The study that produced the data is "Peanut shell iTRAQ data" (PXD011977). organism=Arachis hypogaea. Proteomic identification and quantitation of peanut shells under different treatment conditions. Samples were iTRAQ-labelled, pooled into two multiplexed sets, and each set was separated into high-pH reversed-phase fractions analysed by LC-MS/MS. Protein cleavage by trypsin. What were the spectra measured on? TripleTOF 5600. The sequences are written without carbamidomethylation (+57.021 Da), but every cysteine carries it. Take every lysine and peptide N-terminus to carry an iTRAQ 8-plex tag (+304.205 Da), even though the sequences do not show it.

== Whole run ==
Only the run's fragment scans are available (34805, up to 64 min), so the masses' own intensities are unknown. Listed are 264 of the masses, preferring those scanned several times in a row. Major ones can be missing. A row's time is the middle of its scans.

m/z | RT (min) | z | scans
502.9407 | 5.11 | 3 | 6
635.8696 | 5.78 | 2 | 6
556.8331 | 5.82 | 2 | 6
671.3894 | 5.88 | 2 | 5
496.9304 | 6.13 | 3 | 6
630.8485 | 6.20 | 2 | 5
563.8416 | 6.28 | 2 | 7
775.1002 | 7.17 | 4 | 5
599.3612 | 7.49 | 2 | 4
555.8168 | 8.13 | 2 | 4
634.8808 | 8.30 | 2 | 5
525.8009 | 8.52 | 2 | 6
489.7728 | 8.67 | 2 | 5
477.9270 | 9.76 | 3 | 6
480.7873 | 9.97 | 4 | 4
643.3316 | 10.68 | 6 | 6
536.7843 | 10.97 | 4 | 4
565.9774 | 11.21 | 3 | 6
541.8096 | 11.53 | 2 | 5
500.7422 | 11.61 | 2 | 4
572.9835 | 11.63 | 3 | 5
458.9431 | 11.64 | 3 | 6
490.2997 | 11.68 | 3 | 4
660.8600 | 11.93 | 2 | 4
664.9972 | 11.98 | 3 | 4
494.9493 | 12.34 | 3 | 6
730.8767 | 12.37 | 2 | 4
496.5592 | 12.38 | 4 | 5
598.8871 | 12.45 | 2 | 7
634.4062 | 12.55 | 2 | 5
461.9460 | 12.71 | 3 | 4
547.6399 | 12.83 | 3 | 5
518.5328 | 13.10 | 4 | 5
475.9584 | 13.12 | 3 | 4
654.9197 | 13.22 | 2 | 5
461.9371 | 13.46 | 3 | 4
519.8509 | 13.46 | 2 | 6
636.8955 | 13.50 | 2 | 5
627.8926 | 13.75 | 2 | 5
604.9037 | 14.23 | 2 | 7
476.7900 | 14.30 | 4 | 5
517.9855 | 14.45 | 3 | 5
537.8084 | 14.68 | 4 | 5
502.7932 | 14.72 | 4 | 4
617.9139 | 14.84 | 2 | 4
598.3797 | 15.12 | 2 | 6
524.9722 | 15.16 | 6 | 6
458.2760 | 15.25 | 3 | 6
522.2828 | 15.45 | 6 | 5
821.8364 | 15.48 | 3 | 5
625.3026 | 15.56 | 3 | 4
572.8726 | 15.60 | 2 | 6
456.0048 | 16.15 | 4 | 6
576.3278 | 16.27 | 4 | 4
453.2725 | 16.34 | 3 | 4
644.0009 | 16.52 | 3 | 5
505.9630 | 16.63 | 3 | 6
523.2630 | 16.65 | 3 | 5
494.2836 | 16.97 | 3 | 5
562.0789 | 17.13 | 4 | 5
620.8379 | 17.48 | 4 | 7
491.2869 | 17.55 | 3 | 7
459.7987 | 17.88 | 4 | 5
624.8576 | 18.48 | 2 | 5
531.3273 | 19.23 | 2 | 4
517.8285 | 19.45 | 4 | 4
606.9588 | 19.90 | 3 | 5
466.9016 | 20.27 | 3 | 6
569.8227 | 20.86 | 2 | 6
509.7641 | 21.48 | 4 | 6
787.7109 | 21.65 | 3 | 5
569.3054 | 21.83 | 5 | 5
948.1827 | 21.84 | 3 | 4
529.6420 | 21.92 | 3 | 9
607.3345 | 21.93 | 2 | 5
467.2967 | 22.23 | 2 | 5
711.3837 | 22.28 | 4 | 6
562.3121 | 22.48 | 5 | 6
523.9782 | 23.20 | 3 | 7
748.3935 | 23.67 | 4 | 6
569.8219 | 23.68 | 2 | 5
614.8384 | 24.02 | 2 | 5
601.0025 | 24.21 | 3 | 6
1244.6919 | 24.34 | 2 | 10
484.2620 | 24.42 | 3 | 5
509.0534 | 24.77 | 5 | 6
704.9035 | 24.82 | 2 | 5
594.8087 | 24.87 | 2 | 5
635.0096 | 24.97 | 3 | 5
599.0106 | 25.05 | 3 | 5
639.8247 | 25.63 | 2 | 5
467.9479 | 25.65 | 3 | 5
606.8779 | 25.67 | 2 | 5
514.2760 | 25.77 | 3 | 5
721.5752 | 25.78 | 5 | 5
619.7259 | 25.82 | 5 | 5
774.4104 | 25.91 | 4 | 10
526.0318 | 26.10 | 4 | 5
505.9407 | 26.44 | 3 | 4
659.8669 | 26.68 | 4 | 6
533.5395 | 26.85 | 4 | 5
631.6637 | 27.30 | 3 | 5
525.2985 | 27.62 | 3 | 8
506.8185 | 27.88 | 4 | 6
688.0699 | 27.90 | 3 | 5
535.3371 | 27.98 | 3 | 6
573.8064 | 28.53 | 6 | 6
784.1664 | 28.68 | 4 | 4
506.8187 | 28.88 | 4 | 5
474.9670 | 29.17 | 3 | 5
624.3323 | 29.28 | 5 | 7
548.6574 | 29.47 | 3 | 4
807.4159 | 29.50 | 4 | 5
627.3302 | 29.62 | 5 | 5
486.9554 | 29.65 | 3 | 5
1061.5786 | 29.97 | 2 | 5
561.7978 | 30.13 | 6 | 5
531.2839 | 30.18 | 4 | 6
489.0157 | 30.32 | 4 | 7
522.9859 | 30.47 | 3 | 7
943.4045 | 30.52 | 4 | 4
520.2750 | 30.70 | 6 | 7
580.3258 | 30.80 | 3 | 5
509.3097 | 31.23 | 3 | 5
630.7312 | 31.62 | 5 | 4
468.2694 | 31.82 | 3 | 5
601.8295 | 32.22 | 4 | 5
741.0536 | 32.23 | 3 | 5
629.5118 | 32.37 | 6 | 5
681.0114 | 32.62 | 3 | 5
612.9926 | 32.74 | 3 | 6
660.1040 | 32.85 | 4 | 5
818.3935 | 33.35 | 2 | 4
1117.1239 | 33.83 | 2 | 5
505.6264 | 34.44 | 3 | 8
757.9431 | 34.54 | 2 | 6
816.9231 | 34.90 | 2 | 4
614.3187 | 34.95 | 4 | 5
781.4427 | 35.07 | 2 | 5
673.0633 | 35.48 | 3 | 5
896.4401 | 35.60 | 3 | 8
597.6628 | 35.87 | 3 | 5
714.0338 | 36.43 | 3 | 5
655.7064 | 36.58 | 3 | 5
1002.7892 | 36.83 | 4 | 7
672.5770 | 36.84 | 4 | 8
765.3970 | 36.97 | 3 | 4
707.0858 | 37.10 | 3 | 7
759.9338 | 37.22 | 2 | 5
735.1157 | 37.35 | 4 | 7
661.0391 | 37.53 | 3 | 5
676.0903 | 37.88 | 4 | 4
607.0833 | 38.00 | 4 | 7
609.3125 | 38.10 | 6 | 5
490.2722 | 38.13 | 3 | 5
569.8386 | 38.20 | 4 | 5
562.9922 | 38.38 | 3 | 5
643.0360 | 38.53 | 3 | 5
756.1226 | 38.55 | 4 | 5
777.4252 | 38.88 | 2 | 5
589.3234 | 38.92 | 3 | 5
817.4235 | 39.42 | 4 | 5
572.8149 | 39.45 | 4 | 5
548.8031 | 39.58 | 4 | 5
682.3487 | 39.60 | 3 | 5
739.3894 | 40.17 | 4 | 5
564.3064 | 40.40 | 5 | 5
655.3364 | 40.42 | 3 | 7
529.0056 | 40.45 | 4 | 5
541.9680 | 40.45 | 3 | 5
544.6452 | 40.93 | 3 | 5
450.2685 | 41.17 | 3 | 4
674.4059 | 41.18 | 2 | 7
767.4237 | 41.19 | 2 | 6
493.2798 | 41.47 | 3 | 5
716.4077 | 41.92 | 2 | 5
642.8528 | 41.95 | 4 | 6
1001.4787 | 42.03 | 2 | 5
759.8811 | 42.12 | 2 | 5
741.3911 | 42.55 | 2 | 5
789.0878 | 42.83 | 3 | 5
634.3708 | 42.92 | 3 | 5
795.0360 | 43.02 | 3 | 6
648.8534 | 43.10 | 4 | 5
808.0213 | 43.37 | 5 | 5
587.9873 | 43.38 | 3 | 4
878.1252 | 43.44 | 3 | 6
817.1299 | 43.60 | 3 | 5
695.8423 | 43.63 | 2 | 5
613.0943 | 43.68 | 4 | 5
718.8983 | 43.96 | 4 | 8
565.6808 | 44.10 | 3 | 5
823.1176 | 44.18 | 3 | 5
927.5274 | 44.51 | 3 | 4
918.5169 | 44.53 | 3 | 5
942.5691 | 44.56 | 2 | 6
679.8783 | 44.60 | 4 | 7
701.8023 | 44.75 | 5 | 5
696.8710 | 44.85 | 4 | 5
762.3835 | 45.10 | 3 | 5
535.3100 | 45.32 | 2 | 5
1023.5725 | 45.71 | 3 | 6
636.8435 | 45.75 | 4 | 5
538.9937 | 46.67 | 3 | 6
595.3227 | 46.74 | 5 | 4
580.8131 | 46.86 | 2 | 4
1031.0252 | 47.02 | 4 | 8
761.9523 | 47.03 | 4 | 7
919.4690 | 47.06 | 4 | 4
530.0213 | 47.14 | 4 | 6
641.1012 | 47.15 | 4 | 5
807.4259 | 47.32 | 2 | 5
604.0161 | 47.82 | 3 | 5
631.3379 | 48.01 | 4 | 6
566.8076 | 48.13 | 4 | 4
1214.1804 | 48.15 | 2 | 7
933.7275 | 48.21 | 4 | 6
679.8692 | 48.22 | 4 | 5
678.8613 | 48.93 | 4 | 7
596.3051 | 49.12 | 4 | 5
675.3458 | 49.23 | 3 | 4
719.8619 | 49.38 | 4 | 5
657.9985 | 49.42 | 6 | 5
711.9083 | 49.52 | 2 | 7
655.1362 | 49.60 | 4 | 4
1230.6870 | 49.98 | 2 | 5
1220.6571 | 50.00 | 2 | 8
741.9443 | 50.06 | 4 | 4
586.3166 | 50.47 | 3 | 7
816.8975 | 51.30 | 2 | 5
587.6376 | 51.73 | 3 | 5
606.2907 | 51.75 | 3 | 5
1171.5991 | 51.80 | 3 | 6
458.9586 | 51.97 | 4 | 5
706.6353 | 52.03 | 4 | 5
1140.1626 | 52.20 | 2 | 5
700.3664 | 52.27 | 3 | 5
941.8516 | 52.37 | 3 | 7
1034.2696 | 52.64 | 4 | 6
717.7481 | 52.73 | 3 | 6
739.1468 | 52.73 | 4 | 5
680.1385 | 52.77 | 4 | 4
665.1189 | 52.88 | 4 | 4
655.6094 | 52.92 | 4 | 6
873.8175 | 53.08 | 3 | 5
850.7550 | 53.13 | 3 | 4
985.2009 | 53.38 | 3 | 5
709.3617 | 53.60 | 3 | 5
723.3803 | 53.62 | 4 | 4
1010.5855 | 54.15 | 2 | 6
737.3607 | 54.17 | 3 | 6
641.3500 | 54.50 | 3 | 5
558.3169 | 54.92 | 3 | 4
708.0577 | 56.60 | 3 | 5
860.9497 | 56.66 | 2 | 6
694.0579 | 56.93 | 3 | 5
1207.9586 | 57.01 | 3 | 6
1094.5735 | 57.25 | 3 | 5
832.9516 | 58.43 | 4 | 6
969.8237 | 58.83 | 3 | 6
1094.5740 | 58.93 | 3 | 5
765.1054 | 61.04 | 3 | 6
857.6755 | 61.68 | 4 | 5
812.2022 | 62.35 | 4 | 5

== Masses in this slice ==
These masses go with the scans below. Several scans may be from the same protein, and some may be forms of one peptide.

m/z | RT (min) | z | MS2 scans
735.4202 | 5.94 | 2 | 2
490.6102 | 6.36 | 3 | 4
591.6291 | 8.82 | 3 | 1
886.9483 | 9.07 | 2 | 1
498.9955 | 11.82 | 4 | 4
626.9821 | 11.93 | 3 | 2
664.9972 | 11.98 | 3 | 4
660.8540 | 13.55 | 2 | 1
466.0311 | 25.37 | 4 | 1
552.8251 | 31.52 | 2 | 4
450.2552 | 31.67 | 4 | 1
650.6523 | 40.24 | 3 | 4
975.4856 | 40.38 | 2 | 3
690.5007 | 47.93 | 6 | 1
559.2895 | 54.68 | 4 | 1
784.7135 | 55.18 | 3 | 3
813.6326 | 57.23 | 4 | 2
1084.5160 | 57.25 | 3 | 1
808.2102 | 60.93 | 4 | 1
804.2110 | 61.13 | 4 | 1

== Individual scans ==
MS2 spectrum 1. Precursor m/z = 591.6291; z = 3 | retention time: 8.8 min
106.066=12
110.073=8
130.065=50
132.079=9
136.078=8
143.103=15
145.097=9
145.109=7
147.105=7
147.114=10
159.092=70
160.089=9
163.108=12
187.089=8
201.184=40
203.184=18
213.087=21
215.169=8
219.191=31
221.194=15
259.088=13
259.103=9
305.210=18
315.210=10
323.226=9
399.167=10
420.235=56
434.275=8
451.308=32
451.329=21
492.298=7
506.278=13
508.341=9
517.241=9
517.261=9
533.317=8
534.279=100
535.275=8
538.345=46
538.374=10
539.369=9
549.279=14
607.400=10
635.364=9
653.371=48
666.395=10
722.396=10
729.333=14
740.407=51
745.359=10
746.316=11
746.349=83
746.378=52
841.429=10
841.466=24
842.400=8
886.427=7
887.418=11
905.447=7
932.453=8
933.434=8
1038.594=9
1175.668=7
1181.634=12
ID: DNPN[Deamidated]WTSDSK
Match probability: 95%
Source protein: Lipoxygenase (DS421_19g647410, A0A6B9V5K7)
Fragment assignments:
- 451.308: y1
- 538.345: y2
- 653.371: y3
- 740.407: y4
- 841.466: y5
- 420.235: b1
- 534.279: b2
- 746.349: b4
- 932.453: b5
- 635.364: y3-18
- 722.396: y4-18
- 517.261: b2-17
- 729.333: b4-17
- 506.278: a2
- 213.087: int. PN[Deamidated]
- 399.167: int. PN[Deamidated]W
- 159.092: imm(W)
- 305.210: cleaved tag

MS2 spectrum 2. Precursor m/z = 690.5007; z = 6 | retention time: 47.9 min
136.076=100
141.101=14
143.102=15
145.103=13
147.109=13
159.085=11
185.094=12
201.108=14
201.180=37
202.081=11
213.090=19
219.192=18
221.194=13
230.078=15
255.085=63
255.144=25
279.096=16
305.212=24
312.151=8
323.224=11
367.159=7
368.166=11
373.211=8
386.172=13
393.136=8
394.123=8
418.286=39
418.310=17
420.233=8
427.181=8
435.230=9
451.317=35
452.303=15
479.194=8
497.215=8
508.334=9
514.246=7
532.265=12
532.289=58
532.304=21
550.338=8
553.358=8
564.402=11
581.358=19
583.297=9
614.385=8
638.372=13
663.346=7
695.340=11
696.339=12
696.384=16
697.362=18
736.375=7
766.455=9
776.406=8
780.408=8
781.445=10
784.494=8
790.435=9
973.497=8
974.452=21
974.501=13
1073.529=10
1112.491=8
ID: IYDYDVYNDLGNPDVDNSLARPVLGGSSEYPYPR
Match probability: 60%
Source protein: a variant or close relative of Lipoxygenase (DS421_19g647410, A0A6B9V5K7), if the peptide is right
Fragment assignments:
- 435.230: y3
- 532.289: y4
- 695.340: y5
- 1112.491: y10
- 418.286: b1
- 581.358: b2
- 696.384: b3
- 974.452: b5
- 1073.529: b6
- 255.144: y2-17
- 780.408: y14-18(2+)
- 973.497: y18-17(2+)
- 553.358: a2
- 202.081: int. GGS
- 312.151: int. PDV
- 393.136: int. YND
- 394.123: int. DYD
- 427.181: int. PDVD
- 136.076: imm(Y)
- 305.212: cleaved tag

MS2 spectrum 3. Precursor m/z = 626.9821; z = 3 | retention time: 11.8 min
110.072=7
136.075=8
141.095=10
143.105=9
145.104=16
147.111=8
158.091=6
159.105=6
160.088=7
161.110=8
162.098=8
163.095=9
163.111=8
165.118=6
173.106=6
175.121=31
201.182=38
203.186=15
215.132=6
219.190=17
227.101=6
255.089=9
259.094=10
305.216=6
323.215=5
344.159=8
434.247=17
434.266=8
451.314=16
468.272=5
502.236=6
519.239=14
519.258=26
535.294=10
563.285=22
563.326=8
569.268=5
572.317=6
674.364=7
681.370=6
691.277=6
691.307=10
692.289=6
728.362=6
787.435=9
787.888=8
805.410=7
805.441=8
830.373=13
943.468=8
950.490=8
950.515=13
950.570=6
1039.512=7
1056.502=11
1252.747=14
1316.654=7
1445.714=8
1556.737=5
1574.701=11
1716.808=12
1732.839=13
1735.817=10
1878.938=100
ID: EELQ[Deamidated]NLRGDGTGER
Match probability: 65%
Not ruled out: EELQNLRGDGTGER picked at isotope +1 [10%]; EELQN[Deamidated]LRGDGTGER [10%]
Source protein: a variant or close relative of Lipoxygenase (DS421_19g647410, A0A6B9V5K7)
Fragment assignments for the leading candidate:
- 175.121: y1
- 519.258: y5
- 691.307: y7
- 1316.654: y12
- 1445.714: y13
- 434.266: b1
- 805.441: b4
- 158.091: y1-17
- 344.159: y3-17
- 502.236: y5-17
- 830.373: y8-17
- 943.468: y9-17
- 305.216: cleaved tag

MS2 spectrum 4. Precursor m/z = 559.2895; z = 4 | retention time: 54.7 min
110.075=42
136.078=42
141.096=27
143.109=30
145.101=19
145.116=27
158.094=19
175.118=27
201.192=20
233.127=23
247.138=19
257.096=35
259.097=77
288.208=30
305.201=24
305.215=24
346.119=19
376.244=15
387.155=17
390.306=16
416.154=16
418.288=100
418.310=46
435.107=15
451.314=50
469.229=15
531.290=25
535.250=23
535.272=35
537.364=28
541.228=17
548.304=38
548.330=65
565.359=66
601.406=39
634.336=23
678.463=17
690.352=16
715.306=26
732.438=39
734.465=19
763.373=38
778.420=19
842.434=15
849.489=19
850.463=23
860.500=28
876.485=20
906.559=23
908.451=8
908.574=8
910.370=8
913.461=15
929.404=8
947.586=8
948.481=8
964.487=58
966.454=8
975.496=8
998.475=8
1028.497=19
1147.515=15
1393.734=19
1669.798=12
ID: LFILDYHDAFM[Oxidation]PYLR
Match probability: 99%
Source protein: Lipoxygenase (DS421_19g647410, A0A6B9V5K7)
Fragment assignments:
- 175.118: y1
- 288.208: y2
- 842.434: y6
- 913.461: y7
- 1028.497: y8
- 1669.798: y13
- 565.359: b2
- 906.559: b5
- 158.094: y1-17
- 531.290: y4-17
- 778.420: y6-64
- 964.487: y8-64
- 1147.515: y9-18
- 390.306: a1
- 537.364: a2
- 416.154: int. DYH
- 136.078: imm(Y)

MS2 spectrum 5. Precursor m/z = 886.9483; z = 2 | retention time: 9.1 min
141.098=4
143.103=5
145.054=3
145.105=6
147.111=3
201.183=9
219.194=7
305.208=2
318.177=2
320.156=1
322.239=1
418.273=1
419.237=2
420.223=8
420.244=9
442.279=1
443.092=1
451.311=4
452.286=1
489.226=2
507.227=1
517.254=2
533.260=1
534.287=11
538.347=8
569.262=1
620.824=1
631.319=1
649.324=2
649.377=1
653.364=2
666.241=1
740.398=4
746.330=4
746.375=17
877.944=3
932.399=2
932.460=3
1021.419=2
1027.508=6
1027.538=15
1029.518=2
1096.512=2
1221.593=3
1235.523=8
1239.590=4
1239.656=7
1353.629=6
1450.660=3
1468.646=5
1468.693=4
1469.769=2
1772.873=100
Same neutral mass as scan 1, in a different charge state and at about the same time. Recurring here: that scan's b1, b2, y1, y2, y3 and y4.
ID: DNPN[Deamidated]WTSDSK
Match probability: 70%
Not ruled out: DNPNWTSDSK picked at isotope +1 [20%]
Source protein: Lipoxygenase (DS421_19g647410, A0A6B9V5K7)
Fragment assignments for the leading candidate:
- 451.311: y1
- 538.347: y2
- 653.364: y3
- 740.398: y4
- 1027.538: y6
- 420.244: b1
- 534.287: b2
- 746.375: b4
- 1221.593: y8-18
- 517.254: b2-17
- 877.944: precursor-18(2+)

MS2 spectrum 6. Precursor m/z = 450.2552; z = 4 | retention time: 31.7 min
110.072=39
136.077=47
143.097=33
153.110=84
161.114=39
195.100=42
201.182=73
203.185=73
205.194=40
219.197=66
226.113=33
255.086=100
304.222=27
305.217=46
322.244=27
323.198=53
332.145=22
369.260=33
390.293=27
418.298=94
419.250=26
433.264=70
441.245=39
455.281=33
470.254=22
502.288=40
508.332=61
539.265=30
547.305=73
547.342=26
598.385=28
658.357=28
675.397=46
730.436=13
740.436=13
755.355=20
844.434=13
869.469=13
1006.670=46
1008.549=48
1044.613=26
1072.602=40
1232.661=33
ID: LEQIFSEHGK picked at isotope +2
Match probability: 99%
Source protein: RRM domain-containing protein (Ahy_B01g054087, A0A445AT93)
Fragment assignments:
- 508.332: y2
- 323.198: y3(2+)
- 1008.549: y6
- 418.298: b1
- 547.342: b2
- 675.397: b3
- 844.434: y5-17
- 1232.661: y8-17
- 110.072: imm(H)

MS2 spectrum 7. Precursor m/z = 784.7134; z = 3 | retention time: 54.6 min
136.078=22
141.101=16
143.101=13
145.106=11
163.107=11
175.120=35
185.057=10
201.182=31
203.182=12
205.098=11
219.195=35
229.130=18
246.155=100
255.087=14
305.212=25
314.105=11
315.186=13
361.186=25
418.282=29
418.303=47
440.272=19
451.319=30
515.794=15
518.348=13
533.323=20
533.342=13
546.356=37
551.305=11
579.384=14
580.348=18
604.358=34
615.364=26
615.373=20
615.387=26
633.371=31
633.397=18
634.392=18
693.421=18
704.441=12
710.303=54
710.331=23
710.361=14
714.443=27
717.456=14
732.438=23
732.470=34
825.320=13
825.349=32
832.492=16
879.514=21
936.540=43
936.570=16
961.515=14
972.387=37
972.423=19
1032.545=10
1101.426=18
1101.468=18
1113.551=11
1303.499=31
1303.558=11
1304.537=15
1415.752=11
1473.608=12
ID: LQSVFGLN[Deamidated]SEFDSFDDAR
Match probability: 80%
Not ruled out: LQSVFGLNSEFDSFDDAR picked at isotope +1 [15%]
Source protein: Lipoxygenase (DS421_19g647410, A0A6B9V5K7)
Fragment assignments for the leading candidate:
- 175.120: y1
- 246.155: y2
- 361.186: y3
- 710.303: y6
- 825.349: y7
- 972.423: y8
- 1101.468: y9
- 1303.499: y11
- 1473.608: y13
- 418.303: b1
- 546.356: b2
- 633.397: b3
- 879.514: b5
- 936.540: b6
- 229.130: y2-17
- 615.373: b3-18
- 714.443: b4-18
- 305.212: cleaved tag

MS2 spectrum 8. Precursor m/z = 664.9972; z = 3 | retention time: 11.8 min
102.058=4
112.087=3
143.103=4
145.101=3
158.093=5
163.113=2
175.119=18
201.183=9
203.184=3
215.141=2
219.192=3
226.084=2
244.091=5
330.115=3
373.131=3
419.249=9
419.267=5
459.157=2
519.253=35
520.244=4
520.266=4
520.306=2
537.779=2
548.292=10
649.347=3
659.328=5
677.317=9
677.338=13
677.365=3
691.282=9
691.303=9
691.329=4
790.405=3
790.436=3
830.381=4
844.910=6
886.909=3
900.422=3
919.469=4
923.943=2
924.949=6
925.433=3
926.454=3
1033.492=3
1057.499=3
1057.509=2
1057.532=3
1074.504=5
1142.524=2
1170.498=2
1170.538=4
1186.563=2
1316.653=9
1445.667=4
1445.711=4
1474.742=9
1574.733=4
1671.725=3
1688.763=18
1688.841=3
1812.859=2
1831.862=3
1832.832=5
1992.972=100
ID: NEELENLRGDGTGER
Match probability: 99%
Source protein: Lipoxygenase (DS421_19g647410, A0A6B9V5K7)
Fragment assignments:
- 175.119: y1
- 519.253: y5
- 691.303: y7
- 1316.653: y12
- 1445.711: y13
- 1574.733: y14
- 419.249: b1
- 548.292: b2
- 677.338: b3
- 790.436: b4
- 919.469: b5
- 1033.492: b6
- 1474.742: b10
- 158.093: y1-17
- 830.381: y8-17
- 1057.499: y10-17
- 1186.563: y11-17
- 520.306: a2
- 649.347: a3
- 659.328: precursor-17(3+)
- 112.087: imm(R-17)

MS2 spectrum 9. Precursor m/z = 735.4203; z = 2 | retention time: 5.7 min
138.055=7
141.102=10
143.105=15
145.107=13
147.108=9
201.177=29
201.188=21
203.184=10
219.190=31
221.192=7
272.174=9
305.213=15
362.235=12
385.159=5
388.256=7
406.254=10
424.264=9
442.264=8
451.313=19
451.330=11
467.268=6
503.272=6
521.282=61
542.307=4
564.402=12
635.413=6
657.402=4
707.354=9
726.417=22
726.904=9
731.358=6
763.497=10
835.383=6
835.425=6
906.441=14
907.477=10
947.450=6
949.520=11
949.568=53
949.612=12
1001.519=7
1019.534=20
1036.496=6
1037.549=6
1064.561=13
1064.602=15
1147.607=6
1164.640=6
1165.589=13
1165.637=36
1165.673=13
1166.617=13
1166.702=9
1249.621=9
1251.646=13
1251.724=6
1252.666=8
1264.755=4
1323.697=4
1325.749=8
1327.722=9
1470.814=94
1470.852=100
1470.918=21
ID: TDGEQALK
Match probability: 98%
Source protein: Lipoxygenase (DS421_19g647410, A0A6B9V5K7)
Fragment assignments:
- 451.313: y1
- 564.402: y2
- 763.497: y4
- 949.568: y6
- 1064.602: y7
- 406.254: b1
- 521.282: b2
- 707.354: b4
- 835.425: b5
- 906.441: b6
- 1019.534: b7
- 503.272: b2-18
- 1001.519: b7-18
- 726.417: precursor-18(2+)
- 726.904: precursor-17(2+)
- 305.213: cleaved tag

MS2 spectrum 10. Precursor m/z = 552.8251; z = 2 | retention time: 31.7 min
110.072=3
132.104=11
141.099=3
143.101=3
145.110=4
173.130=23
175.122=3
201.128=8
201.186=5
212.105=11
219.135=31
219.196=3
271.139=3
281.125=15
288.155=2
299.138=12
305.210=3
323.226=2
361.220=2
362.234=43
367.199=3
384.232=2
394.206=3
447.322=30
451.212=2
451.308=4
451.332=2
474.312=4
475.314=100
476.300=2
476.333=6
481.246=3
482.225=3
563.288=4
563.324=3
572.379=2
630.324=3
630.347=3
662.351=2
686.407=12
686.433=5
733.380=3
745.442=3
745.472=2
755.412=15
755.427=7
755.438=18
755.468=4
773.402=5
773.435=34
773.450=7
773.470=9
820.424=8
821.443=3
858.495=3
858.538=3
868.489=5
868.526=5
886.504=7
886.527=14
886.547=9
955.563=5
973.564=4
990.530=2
ID: GIPNSISI
Match probability: 99%
Source protein: Lipoxygenase (DS421_19g647410, A0A6B9V5K7)
Fragment assignments:
- 132.104: y1
- 219.135: y2
- 630.347: y6
- 362.234: b1
- 475.314: b2
- 572.379: b3
- 686.407: b4
- 773.450: b5
- 886.527: b6
- 973.564: b7
- 755.438: b5-18
- 868.526: b6-18
- 955.563: b7-18
- 447.322: a2
- 858.538: a6
- 212.105: int. PN
- 281.125: int. PNS-18
- 288.155: int. SIS
- 299.138: int. PNS

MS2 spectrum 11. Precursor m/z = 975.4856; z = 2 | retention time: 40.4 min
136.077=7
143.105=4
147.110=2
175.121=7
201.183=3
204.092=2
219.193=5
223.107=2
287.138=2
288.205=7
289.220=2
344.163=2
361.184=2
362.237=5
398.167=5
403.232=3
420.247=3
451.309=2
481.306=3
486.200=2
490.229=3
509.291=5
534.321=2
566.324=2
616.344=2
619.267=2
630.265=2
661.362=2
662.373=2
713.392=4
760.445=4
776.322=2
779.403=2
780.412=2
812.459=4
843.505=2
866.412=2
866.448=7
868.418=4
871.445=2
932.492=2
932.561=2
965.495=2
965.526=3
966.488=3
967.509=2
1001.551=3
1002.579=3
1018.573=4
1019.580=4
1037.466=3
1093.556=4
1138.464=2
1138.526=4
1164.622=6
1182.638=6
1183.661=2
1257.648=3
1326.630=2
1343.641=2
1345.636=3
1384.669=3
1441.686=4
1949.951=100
ID: GFGFVTMSTVEEADR
Match probability: 99%
Source protein: RRM domain-containing protein (Ahy_B01g054087, A0A445AT93)
Fragment assignments:
- 175.121: y1
- 361.184: y3
- 490.229: y4
- 619.267: y5
- 1037.466: y9
- 1138.526: y10
- 1384.669: y12
- 1441.686: y13
- 362.237: b1
- 566.324: b3
- 713.392: b4
- 812.459: b5
- 344.163: y3-17
- 481.306: a2
- 966.488: precursor-18(2+)

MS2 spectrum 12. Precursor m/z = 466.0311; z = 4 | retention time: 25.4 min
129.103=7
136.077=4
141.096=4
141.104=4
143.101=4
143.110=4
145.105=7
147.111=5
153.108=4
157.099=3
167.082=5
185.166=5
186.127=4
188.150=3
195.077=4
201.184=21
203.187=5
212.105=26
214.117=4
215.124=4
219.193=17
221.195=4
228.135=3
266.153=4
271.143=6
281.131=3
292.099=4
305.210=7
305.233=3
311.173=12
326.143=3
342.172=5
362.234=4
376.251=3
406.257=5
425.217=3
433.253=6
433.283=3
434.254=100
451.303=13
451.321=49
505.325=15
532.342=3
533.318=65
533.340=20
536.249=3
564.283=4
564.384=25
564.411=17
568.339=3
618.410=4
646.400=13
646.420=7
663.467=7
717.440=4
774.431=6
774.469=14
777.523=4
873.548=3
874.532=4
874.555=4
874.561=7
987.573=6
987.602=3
ID: EVIAGVNPNVIK
Match probability: 99%
Source protein: Lipoxygenase (DS421_19g647410, A0A6B9V5K7)
Fragment assignments:
- 451.321: y1
- 564.411: y2
- 663.467: y3
- 777.523: y4
- 874.561: y5
- 434.254: b1
- 533.318: b2
- 646.400: b3
- 717.440: b4
- 774.469: b5
- 873.548: b6
- 987.573: b7
- 406.257: a1
- 505.325: a2
- 618.410: a3
- 214.117: int. VN
- 228.135: int. AGV
- 326.143: int. NPN
- 305.210: cleaved tag

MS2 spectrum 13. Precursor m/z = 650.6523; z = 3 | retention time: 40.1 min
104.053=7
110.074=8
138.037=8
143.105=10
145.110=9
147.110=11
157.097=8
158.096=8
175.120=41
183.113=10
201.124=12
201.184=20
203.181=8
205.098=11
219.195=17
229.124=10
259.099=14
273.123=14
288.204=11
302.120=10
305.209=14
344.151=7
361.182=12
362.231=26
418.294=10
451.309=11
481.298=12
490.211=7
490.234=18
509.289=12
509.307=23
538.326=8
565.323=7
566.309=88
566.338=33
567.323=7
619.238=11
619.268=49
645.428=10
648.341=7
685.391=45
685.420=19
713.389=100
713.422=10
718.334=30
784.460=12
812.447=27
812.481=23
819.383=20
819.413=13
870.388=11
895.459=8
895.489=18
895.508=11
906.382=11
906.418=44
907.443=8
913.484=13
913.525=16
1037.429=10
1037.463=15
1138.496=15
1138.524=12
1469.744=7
Same neutral mass as scan 11, in a different charge state and at about the same time. The peaks in common include scan 11's b1, b4, b5, y1, y3, y4, y5 and y9.
ID: GFGFVTMSTVEEADR
Match probability: 99%
Source protein: RRM domain-containing protein (Ahy_B01g054087, A0A445AT93)
Fragment assignments:
- 175.120: y1
- 361.182: y3
- 490.234: y4
- 619.268: y5
- 718.334: y6
- 819.383: y7
- 906.418: y8
- 1037.463: y9
- 1138.496: y10
- 362.231: b1
- 509.307: b2
- 713.389: b4
- 812.447: b5
- 913.525: b6
- 158.096: y1-17
- 273.123: y2-17
- 344.151: y3-17
- 895.489: b6-18
- 481.298: a2
- 538.326: a3
- 784.460: a5
- 183.113: int. VT-18
- 201.124: int. VT
- 205.098: int. FG
- 104.053: imm(M)

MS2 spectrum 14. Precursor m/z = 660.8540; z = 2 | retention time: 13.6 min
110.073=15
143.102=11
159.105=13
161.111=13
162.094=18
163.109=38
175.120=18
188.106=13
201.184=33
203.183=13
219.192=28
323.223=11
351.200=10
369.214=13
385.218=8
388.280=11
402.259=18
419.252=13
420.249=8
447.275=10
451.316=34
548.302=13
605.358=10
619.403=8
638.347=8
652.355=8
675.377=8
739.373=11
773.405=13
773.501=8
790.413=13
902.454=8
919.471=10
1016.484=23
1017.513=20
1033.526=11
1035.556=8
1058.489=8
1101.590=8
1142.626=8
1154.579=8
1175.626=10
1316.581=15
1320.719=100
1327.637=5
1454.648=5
Against scan 8, this peptide measures about 672.28 Da lighter. Shared peaks include scan 8's b1, b2, b5 and y1. Moved by the same mass: scan 8's y14 to 902.454 (y7 here).
ID: NEELENLR
Match probability: 99%
Source protein: Lipoxygenase (DS421_19g647410, A0A6B9V5K7)
Fragment assignments:
- 175.120: y1
- 773.405: y6
- 902.454: y7
- 419.252: b1
- 548.302: b2
- 790.413: b4
- 919.471: b5
- 1033.526: b6
- 385.218: y3-17
- 1016.484: b6-17
- 652.355: precursor-17(2+)

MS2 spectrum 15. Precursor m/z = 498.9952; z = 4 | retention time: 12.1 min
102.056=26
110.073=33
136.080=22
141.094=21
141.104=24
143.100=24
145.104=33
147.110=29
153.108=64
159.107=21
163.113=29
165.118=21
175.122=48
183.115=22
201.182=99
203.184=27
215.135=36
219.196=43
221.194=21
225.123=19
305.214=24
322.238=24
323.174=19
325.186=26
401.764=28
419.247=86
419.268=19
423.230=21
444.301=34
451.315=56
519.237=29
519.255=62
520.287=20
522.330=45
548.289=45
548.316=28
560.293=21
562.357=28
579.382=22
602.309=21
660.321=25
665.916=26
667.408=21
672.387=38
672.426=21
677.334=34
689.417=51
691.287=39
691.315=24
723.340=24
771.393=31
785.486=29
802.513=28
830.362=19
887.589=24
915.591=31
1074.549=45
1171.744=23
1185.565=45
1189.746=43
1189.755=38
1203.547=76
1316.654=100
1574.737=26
The same neutral mass as scan 8, in a different charge state and at about the same time. Recurring here: scan 8's b1, b2, b3, y1, y5, y7, y12 and y14.
ID: NEELENLRGDGTGER
Match probability: 99%
Source protein: Lipoxygenase (DS421_19g647410, A0A6B9V5K7)
Fragment assignments:
- 175.122: y1
- 519.255: y5
- 691.287: y7
- 1074.549: y10
- 1203.547: y11
- 1316.654: y12
- 723.340: y13(2+)
- 1574.737: y14
- 419.247: b1
- 548.289: b2
- 677.334: b3
- 830.362: y8-17
- 1185.565: y11-18
- 660.321: b3-17
- 102.056: imm(E)

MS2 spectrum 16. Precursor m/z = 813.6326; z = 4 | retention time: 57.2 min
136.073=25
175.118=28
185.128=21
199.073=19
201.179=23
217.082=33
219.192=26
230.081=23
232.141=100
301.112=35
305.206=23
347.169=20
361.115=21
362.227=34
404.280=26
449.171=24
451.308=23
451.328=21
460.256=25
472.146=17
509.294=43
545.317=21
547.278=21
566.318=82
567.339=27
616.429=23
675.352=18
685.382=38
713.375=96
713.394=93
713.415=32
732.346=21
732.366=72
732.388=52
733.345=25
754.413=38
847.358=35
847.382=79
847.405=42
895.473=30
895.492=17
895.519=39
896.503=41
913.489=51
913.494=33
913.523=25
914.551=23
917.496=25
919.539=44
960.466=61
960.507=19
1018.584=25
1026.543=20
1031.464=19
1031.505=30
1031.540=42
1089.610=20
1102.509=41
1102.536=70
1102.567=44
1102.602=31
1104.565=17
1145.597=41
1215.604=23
ID: GFGFVTMTDESEMNDAIAALDGQSLDGR
Match probability: 99%
Source protein: a variant or close relative of RRM domain-containing protein (Ahy_B01g054087, A0A445AT93)
Fragment assignments:
- 175.118: y1
- 232.141: y2
- 347.169: y3
- 460.256: y4
- 547.278: y5
- 675.352: y6
- 732.366: y7
- 847.382: y8
- 960.466: y9
- 1031.505: y10
- 1102.536: y11
- 1215.604: y12
- 362.227: b1
- 509.294: b2
- 566.318: b3
- 713.394: b4
- 913.494: b6
- 1145.597: b8
- 895.492: b6-18
- 1026.543: b7-18
- 301.112: int. NDA
- 361.115: int. MND

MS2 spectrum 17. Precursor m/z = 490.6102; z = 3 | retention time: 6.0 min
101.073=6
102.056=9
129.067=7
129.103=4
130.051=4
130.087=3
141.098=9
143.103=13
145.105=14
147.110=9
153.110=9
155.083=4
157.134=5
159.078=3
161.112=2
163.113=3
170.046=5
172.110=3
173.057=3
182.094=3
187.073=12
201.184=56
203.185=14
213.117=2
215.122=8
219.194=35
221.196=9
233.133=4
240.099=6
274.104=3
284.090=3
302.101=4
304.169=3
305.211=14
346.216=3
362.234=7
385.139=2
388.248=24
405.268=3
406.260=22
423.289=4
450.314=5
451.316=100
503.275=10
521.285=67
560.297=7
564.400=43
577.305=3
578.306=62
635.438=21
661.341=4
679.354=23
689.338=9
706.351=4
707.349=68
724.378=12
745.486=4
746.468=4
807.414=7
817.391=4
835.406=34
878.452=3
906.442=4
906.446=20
Same neutral mass as scan 9, at another charge and at about the same time. Shared peaks include scan 9's b1, b2, b4, b5, b6, y1 and y2.
ID: TDGEQALK
Match probability: 99%
Source protein: Lipoxygenase (DS421_19g647410, A0A6B9V5K7)
Fragment assignments:
- 451.316: y1
- 564.400: y2
- 635.438: y3
- 406.260: b1
- 521.285: b2
- 578.306: b3
- 707.349: b4
- 835.406: b5
- 906.446: b6
- 745.486: y4-18
- 746.468: y4-17
- 503.275: b2-18
- 560.297: b3-18
- 689.338: b4-18
- 817.391: b5-18
- 679.354: a4
- 807.414: a5
- 878.452: a6
- 305.211: cleaved tag

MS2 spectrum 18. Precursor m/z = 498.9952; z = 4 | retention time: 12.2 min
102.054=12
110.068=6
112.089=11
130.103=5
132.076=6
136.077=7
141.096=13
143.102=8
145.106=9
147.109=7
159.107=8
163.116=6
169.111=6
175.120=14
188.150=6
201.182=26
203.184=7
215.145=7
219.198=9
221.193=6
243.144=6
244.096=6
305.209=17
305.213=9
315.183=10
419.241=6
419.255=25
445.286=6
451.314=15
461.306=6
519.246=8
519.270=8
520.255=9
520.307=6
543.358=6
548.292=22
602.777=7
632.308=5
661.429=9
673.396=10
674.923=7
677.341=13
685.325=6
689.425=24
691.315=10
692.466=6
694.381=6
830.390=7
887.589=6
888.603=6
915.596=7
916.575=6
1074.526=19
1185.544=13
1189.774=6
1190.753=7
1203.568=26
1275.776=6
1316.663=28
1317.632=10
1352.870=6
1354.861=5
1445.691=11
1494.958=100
Same precursor as scan 15 and at about the same time. Recurring here: that scan's b1, b2, b3, y1, y5, y10, y11 and y12.
ID: NEELENLRGDGTGER
Match probability: 99%
Source protein: Lipoxygenase (DS421_19g647410, A0A6B9V5K7)
Fragment assignments:
- 175.120: y1
- 519.246: y5
- 1074.526: y10
- 1203.568: y11
- 1316.663: y12
- 1445.691: y13
- 419.255: b1
- 548.292: b2
- 677.341: b3
- 1185.544: y11-18
- 520.307: a2
- 102.054: imm(E)
- 305.213: cleaved tag

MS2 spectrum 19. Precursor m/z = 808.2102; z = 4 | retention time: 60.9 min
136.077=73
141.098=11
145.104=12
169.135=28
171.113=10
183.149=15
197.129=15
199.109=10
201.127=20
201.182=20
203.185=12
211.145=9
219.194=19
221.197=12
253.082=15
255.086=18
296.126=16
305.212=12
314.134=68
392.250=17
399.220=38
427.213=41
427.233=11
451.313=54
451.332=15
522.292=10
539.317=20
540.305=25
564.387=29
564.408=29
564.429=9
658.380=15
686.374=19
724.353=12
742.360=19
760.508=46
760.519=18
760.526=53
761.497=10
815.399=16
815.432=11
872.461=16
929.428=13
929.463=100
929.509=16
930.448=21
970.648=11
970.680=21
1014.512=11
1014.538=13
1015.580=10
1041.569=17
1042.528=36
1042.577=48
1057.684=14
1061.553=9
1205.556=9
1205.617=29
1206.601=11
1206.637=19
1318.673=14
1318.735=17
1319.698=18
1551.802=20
ID: SFFEGGIYLPTDIISDISPLPVLK
Match probability: 99%
Source protein: a variant or close relative of Lipoxygenase (DS421_19g647410, A0A6B9V5K7)
Fragment assignments:
- 451.313: y1
- 564.408: y2
- 760.526: y4
- 970.648: y6
- 1057.684: y7
- 392.250: b1
- 539.317: b2
- 686.374: b3
- 815.432: b4
- 872.461: b5
- 929.463: b6
- 1205.617: b8
- 1318.673: b9
- 658.380: a3
- 296.126: int. PTD-18
- 314.134: int. PTD
- 540.305: int. PTDII
- 136.077: imm(Y)
- 305.212: cleaved tag

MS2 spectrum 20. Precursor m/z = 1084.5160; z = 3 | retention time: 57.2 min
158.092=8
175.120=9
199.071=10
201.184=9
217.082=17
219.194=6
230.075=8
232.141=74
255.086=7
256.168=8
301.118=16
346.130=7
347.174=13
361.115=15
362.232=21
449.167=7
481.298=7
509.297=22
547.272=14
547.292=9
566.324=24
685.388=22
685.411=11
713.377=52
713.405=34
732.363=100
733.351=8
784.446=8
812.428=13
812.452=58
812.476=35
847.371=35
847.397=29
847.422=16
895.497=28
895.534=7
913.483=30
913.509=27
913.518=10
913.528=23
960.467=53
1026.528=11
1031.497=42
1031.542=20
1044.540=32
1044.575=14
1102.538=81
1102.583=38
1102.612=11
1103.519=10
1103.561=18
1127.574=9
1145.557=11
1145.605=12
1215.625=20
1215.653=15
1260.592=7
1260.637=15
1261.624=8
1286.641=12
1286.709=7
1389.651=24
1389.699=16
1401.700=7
The same neutral mass as scan 16, in a different charge state and at about the same time. Recurring here: scan 16's y3, y5, y7, y8, y9, y10, y11 and y12.
ID: GFGFVTMTDESEMNDAIAALDGQSLDGR
Match probability: 99%
Source protein: a variant or close relative of RRM domain-containing protein (Ahy_B01g054087, A0A445AT93)
Fragment assignments:
- 175.120: y1
- 232.141: y2
- 347.174: y3
- 547.292: y5
- 732.363: y7
- 847.397: y8
- 960.467: y9
- 1031.497: y10
- 1102.538: y11
- 1215.625: y12
- 1401.700: y14
- 362.232: b1
- 509.297: b2
- 566.324: b3
- 713.405: b4
- 812.452: b5
- 913.509: b6
- 1044.540: b7
- 1145.605: b8
- 1260.637: b9
- 1389.651: b10
- 158.092: y1-17
- 895.497: b6-18
- 1026.528: b7-18
- 1127.574: b8-18
- 481.298: a2
- 199.071: int. TD-18
- 217.082: int. TD
- 361.115: int. MND
- 449.167: int. TMTD

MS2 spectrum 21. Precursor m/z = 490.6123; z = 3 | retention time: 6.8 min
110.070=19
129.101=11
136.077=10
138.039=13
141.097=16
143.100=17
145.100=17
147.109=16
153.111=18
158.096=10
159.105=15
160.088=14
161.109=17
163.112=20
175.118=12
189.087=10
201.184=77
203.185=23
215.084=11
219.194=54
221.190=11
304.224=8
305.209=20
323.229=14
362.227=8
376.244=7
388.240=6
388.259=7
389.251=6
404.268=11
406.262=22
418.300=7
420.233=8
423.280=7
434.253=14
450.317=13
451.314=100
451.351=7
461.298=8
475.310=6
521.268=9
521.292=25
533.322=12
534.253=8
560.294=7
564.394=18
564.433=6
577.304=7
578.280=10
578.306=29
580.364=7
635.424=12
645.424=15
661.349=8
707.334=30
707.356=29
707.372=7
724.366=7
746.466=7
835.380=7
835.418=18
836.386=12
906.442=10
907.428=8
The same precursor as scan 17. The peaks in common include that scan's b1, b2, b3, b4, b5, b6, y1 and y2.
ID: TDGEQALK
Match probability: 99%
Source protein: Lipoxygenase (DS421_19g647410, A0A6B9V5K7)
Fragment assignments:
- 451.314: y1
- 564.394: y2
- 406.262: b1
- 521.292: b2
- 578.306: b3
- 707.356: b4
- 835.418: b5
- 906.442: b6
- 746.466: y4-17
- 560.294: b3-18

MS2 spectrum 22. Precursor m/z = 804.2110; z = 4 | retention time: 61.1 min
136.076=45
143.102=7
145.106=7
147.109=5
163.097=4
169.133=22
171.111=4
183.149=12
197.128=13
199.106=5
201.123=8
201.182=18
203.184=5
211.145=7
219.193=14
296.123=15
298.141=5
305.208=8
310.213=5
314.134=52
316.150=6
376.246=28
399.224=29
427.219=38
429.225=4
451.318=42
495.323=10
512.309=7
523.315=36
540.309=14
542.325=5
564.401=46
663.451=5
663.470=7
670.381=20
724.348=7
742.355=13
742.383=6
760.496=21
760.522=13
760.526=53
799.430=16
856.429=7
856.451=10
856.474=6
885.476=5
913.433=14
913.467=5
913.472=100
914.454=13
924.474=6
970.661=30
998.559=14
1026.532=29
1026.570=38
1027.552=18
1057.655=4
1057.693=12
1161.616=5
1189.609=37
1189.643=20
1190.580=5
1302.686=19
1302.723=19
ID: AFFEGGIYLPTDIISDISPLPVLK
Match probability: 99%
Source protein: Lipoxygenase (DS421_19g647410, A0A6B9V5K7)
Fragment assignments:
- 451.318: y1
- 564.401: y2
- 663.470: y3
- 760.522: y4
- 970.661: y6
- 1057.693: y7
- 376.246: b1
- 523.315: b2
- 670.381: b3
- 799.430: b4
- 856.451: b5
- 913.472: b6
- 1026.570: b7
- 1189.609: b8
- 1302.686: b9
- 495.323: a2
- 885.476: a6
- 998.559: a7
- 169.133: int. PV-28
- 171.111: int. GI
- 183.149: int. LP-28
- 197.128: int. PV
- 199.106: int. PT
- 201.123: int. IS
- 211.145: int. LP
- 296.123: int. PTD-18
- 298.141: int. ISD-18
- 310.213: int. LPV
- 314.134: int. PTD
- 316.150: int. ISD
- 427.219: int. LPTD
- 136.076: imm(Y)

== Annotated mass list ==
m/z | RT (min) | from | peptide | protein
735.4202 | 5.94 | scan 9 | TDGEQALK | Lipoxygenase (A0A6B9V5K7)
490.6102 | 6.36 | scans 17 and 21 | TDGEQALK | Lipoxygenase (A0A6B9V5K7)
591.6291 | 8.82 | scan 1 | DNPN[Deamidated]WTSDSK | Lipoxygenase (A0A6B9V5K7)
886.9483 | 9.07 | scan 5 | DNPN[Deamidated]WTSDSK (uncertain) | Lipoxygenase (A0A6B9V5K7)
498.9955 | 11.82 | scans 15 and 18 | NEELENLRGDGTGER | Lipoxygenase (A0A6B9V5K7)
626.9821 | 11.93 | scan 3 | EELQ[Deamidated]NLRGDGTGER (modification uncertain) | a variant or close relative of Lipoxygenase (A0A6B9V5K7)
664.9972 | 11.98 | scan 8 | NEELENLRGDGTGER | Lipoxygenase (A0A6B9V5K7)
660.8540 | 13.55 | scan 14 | NEELENLR | Lipoxygenase (A0A6B9V5K7)
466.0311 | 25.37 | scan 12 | EVIAGVNPNVIK | Lipoxygenase (A0A6B9V5K7)
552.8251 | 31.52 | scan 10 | GIPNSISI | Lipoxygenase (A0A6B9V5K7)
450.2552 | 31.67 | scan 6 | LEQIFSEHGK picked at isotope +2 | RRM domain-containing protein (A0A445AT93)
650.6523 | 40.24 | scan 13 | GFGFVTMSTVEEADR | RRM domain-containing protein (A0A445AT93)
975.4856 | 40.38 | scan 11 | GFGFVTMSTVEEADR | RRM domain-containing protein (A0A445AT93)
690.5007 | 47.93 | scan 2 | IYDYDVYNDLGNPDVDNSLARPVLGGSSEYPYPR (uncertain) | a variant or close relative of Lipoxygenase (A0A6B9V5K7), if the peptide is right
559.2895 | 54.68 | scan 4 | LFILDYHDAFM[Oxidation]PYLR | Lipoxygenase (A0A6B9V5K7)
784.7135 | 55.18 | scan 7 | LQSVFGLN[Deamidated]SEFDSFDDAR (uncertain) | Lipoxygenase (A0A6B9V5K7)
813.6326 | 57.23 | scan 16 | GFGFVTMTDESEMNDAIAALDGQSLDGR | a variant or close relative of RRM domain-containing protein (A0A445AT93)
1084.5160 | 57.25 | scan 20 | GFGFVTMTDESEMNDAIAALDGQSLDGR | a variant or close relative of RRM domain-containing protein (A0A445AT93)
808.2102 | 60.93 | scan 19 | SFFEGGIYLPTDIISDISPLPVLK | a variant or close relative of Lipoxygenase (A0A6B9V5K7)
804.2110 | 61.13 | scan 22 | AFFEGGIYLPTDIISDISPLPVLK | Lipoxygenase (A0A6B9V5K7)

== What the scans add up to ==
- Scans 1, 3, 4, 5, 7, 8, 9, 10, 12, 14, 15, 17, 18, 19, 21 and 22: 11 peptides of Lipoxygenase (DS421_19g647410, A0A6B9V5K7) or of its close relatives. Scan 2 may belong here too.
- Scans 6, 11, 13, 16 and 20: 3 peptides of RRM domain-containing protein (Ahy_B01g054087, A0A445AT93) or of its close relatives.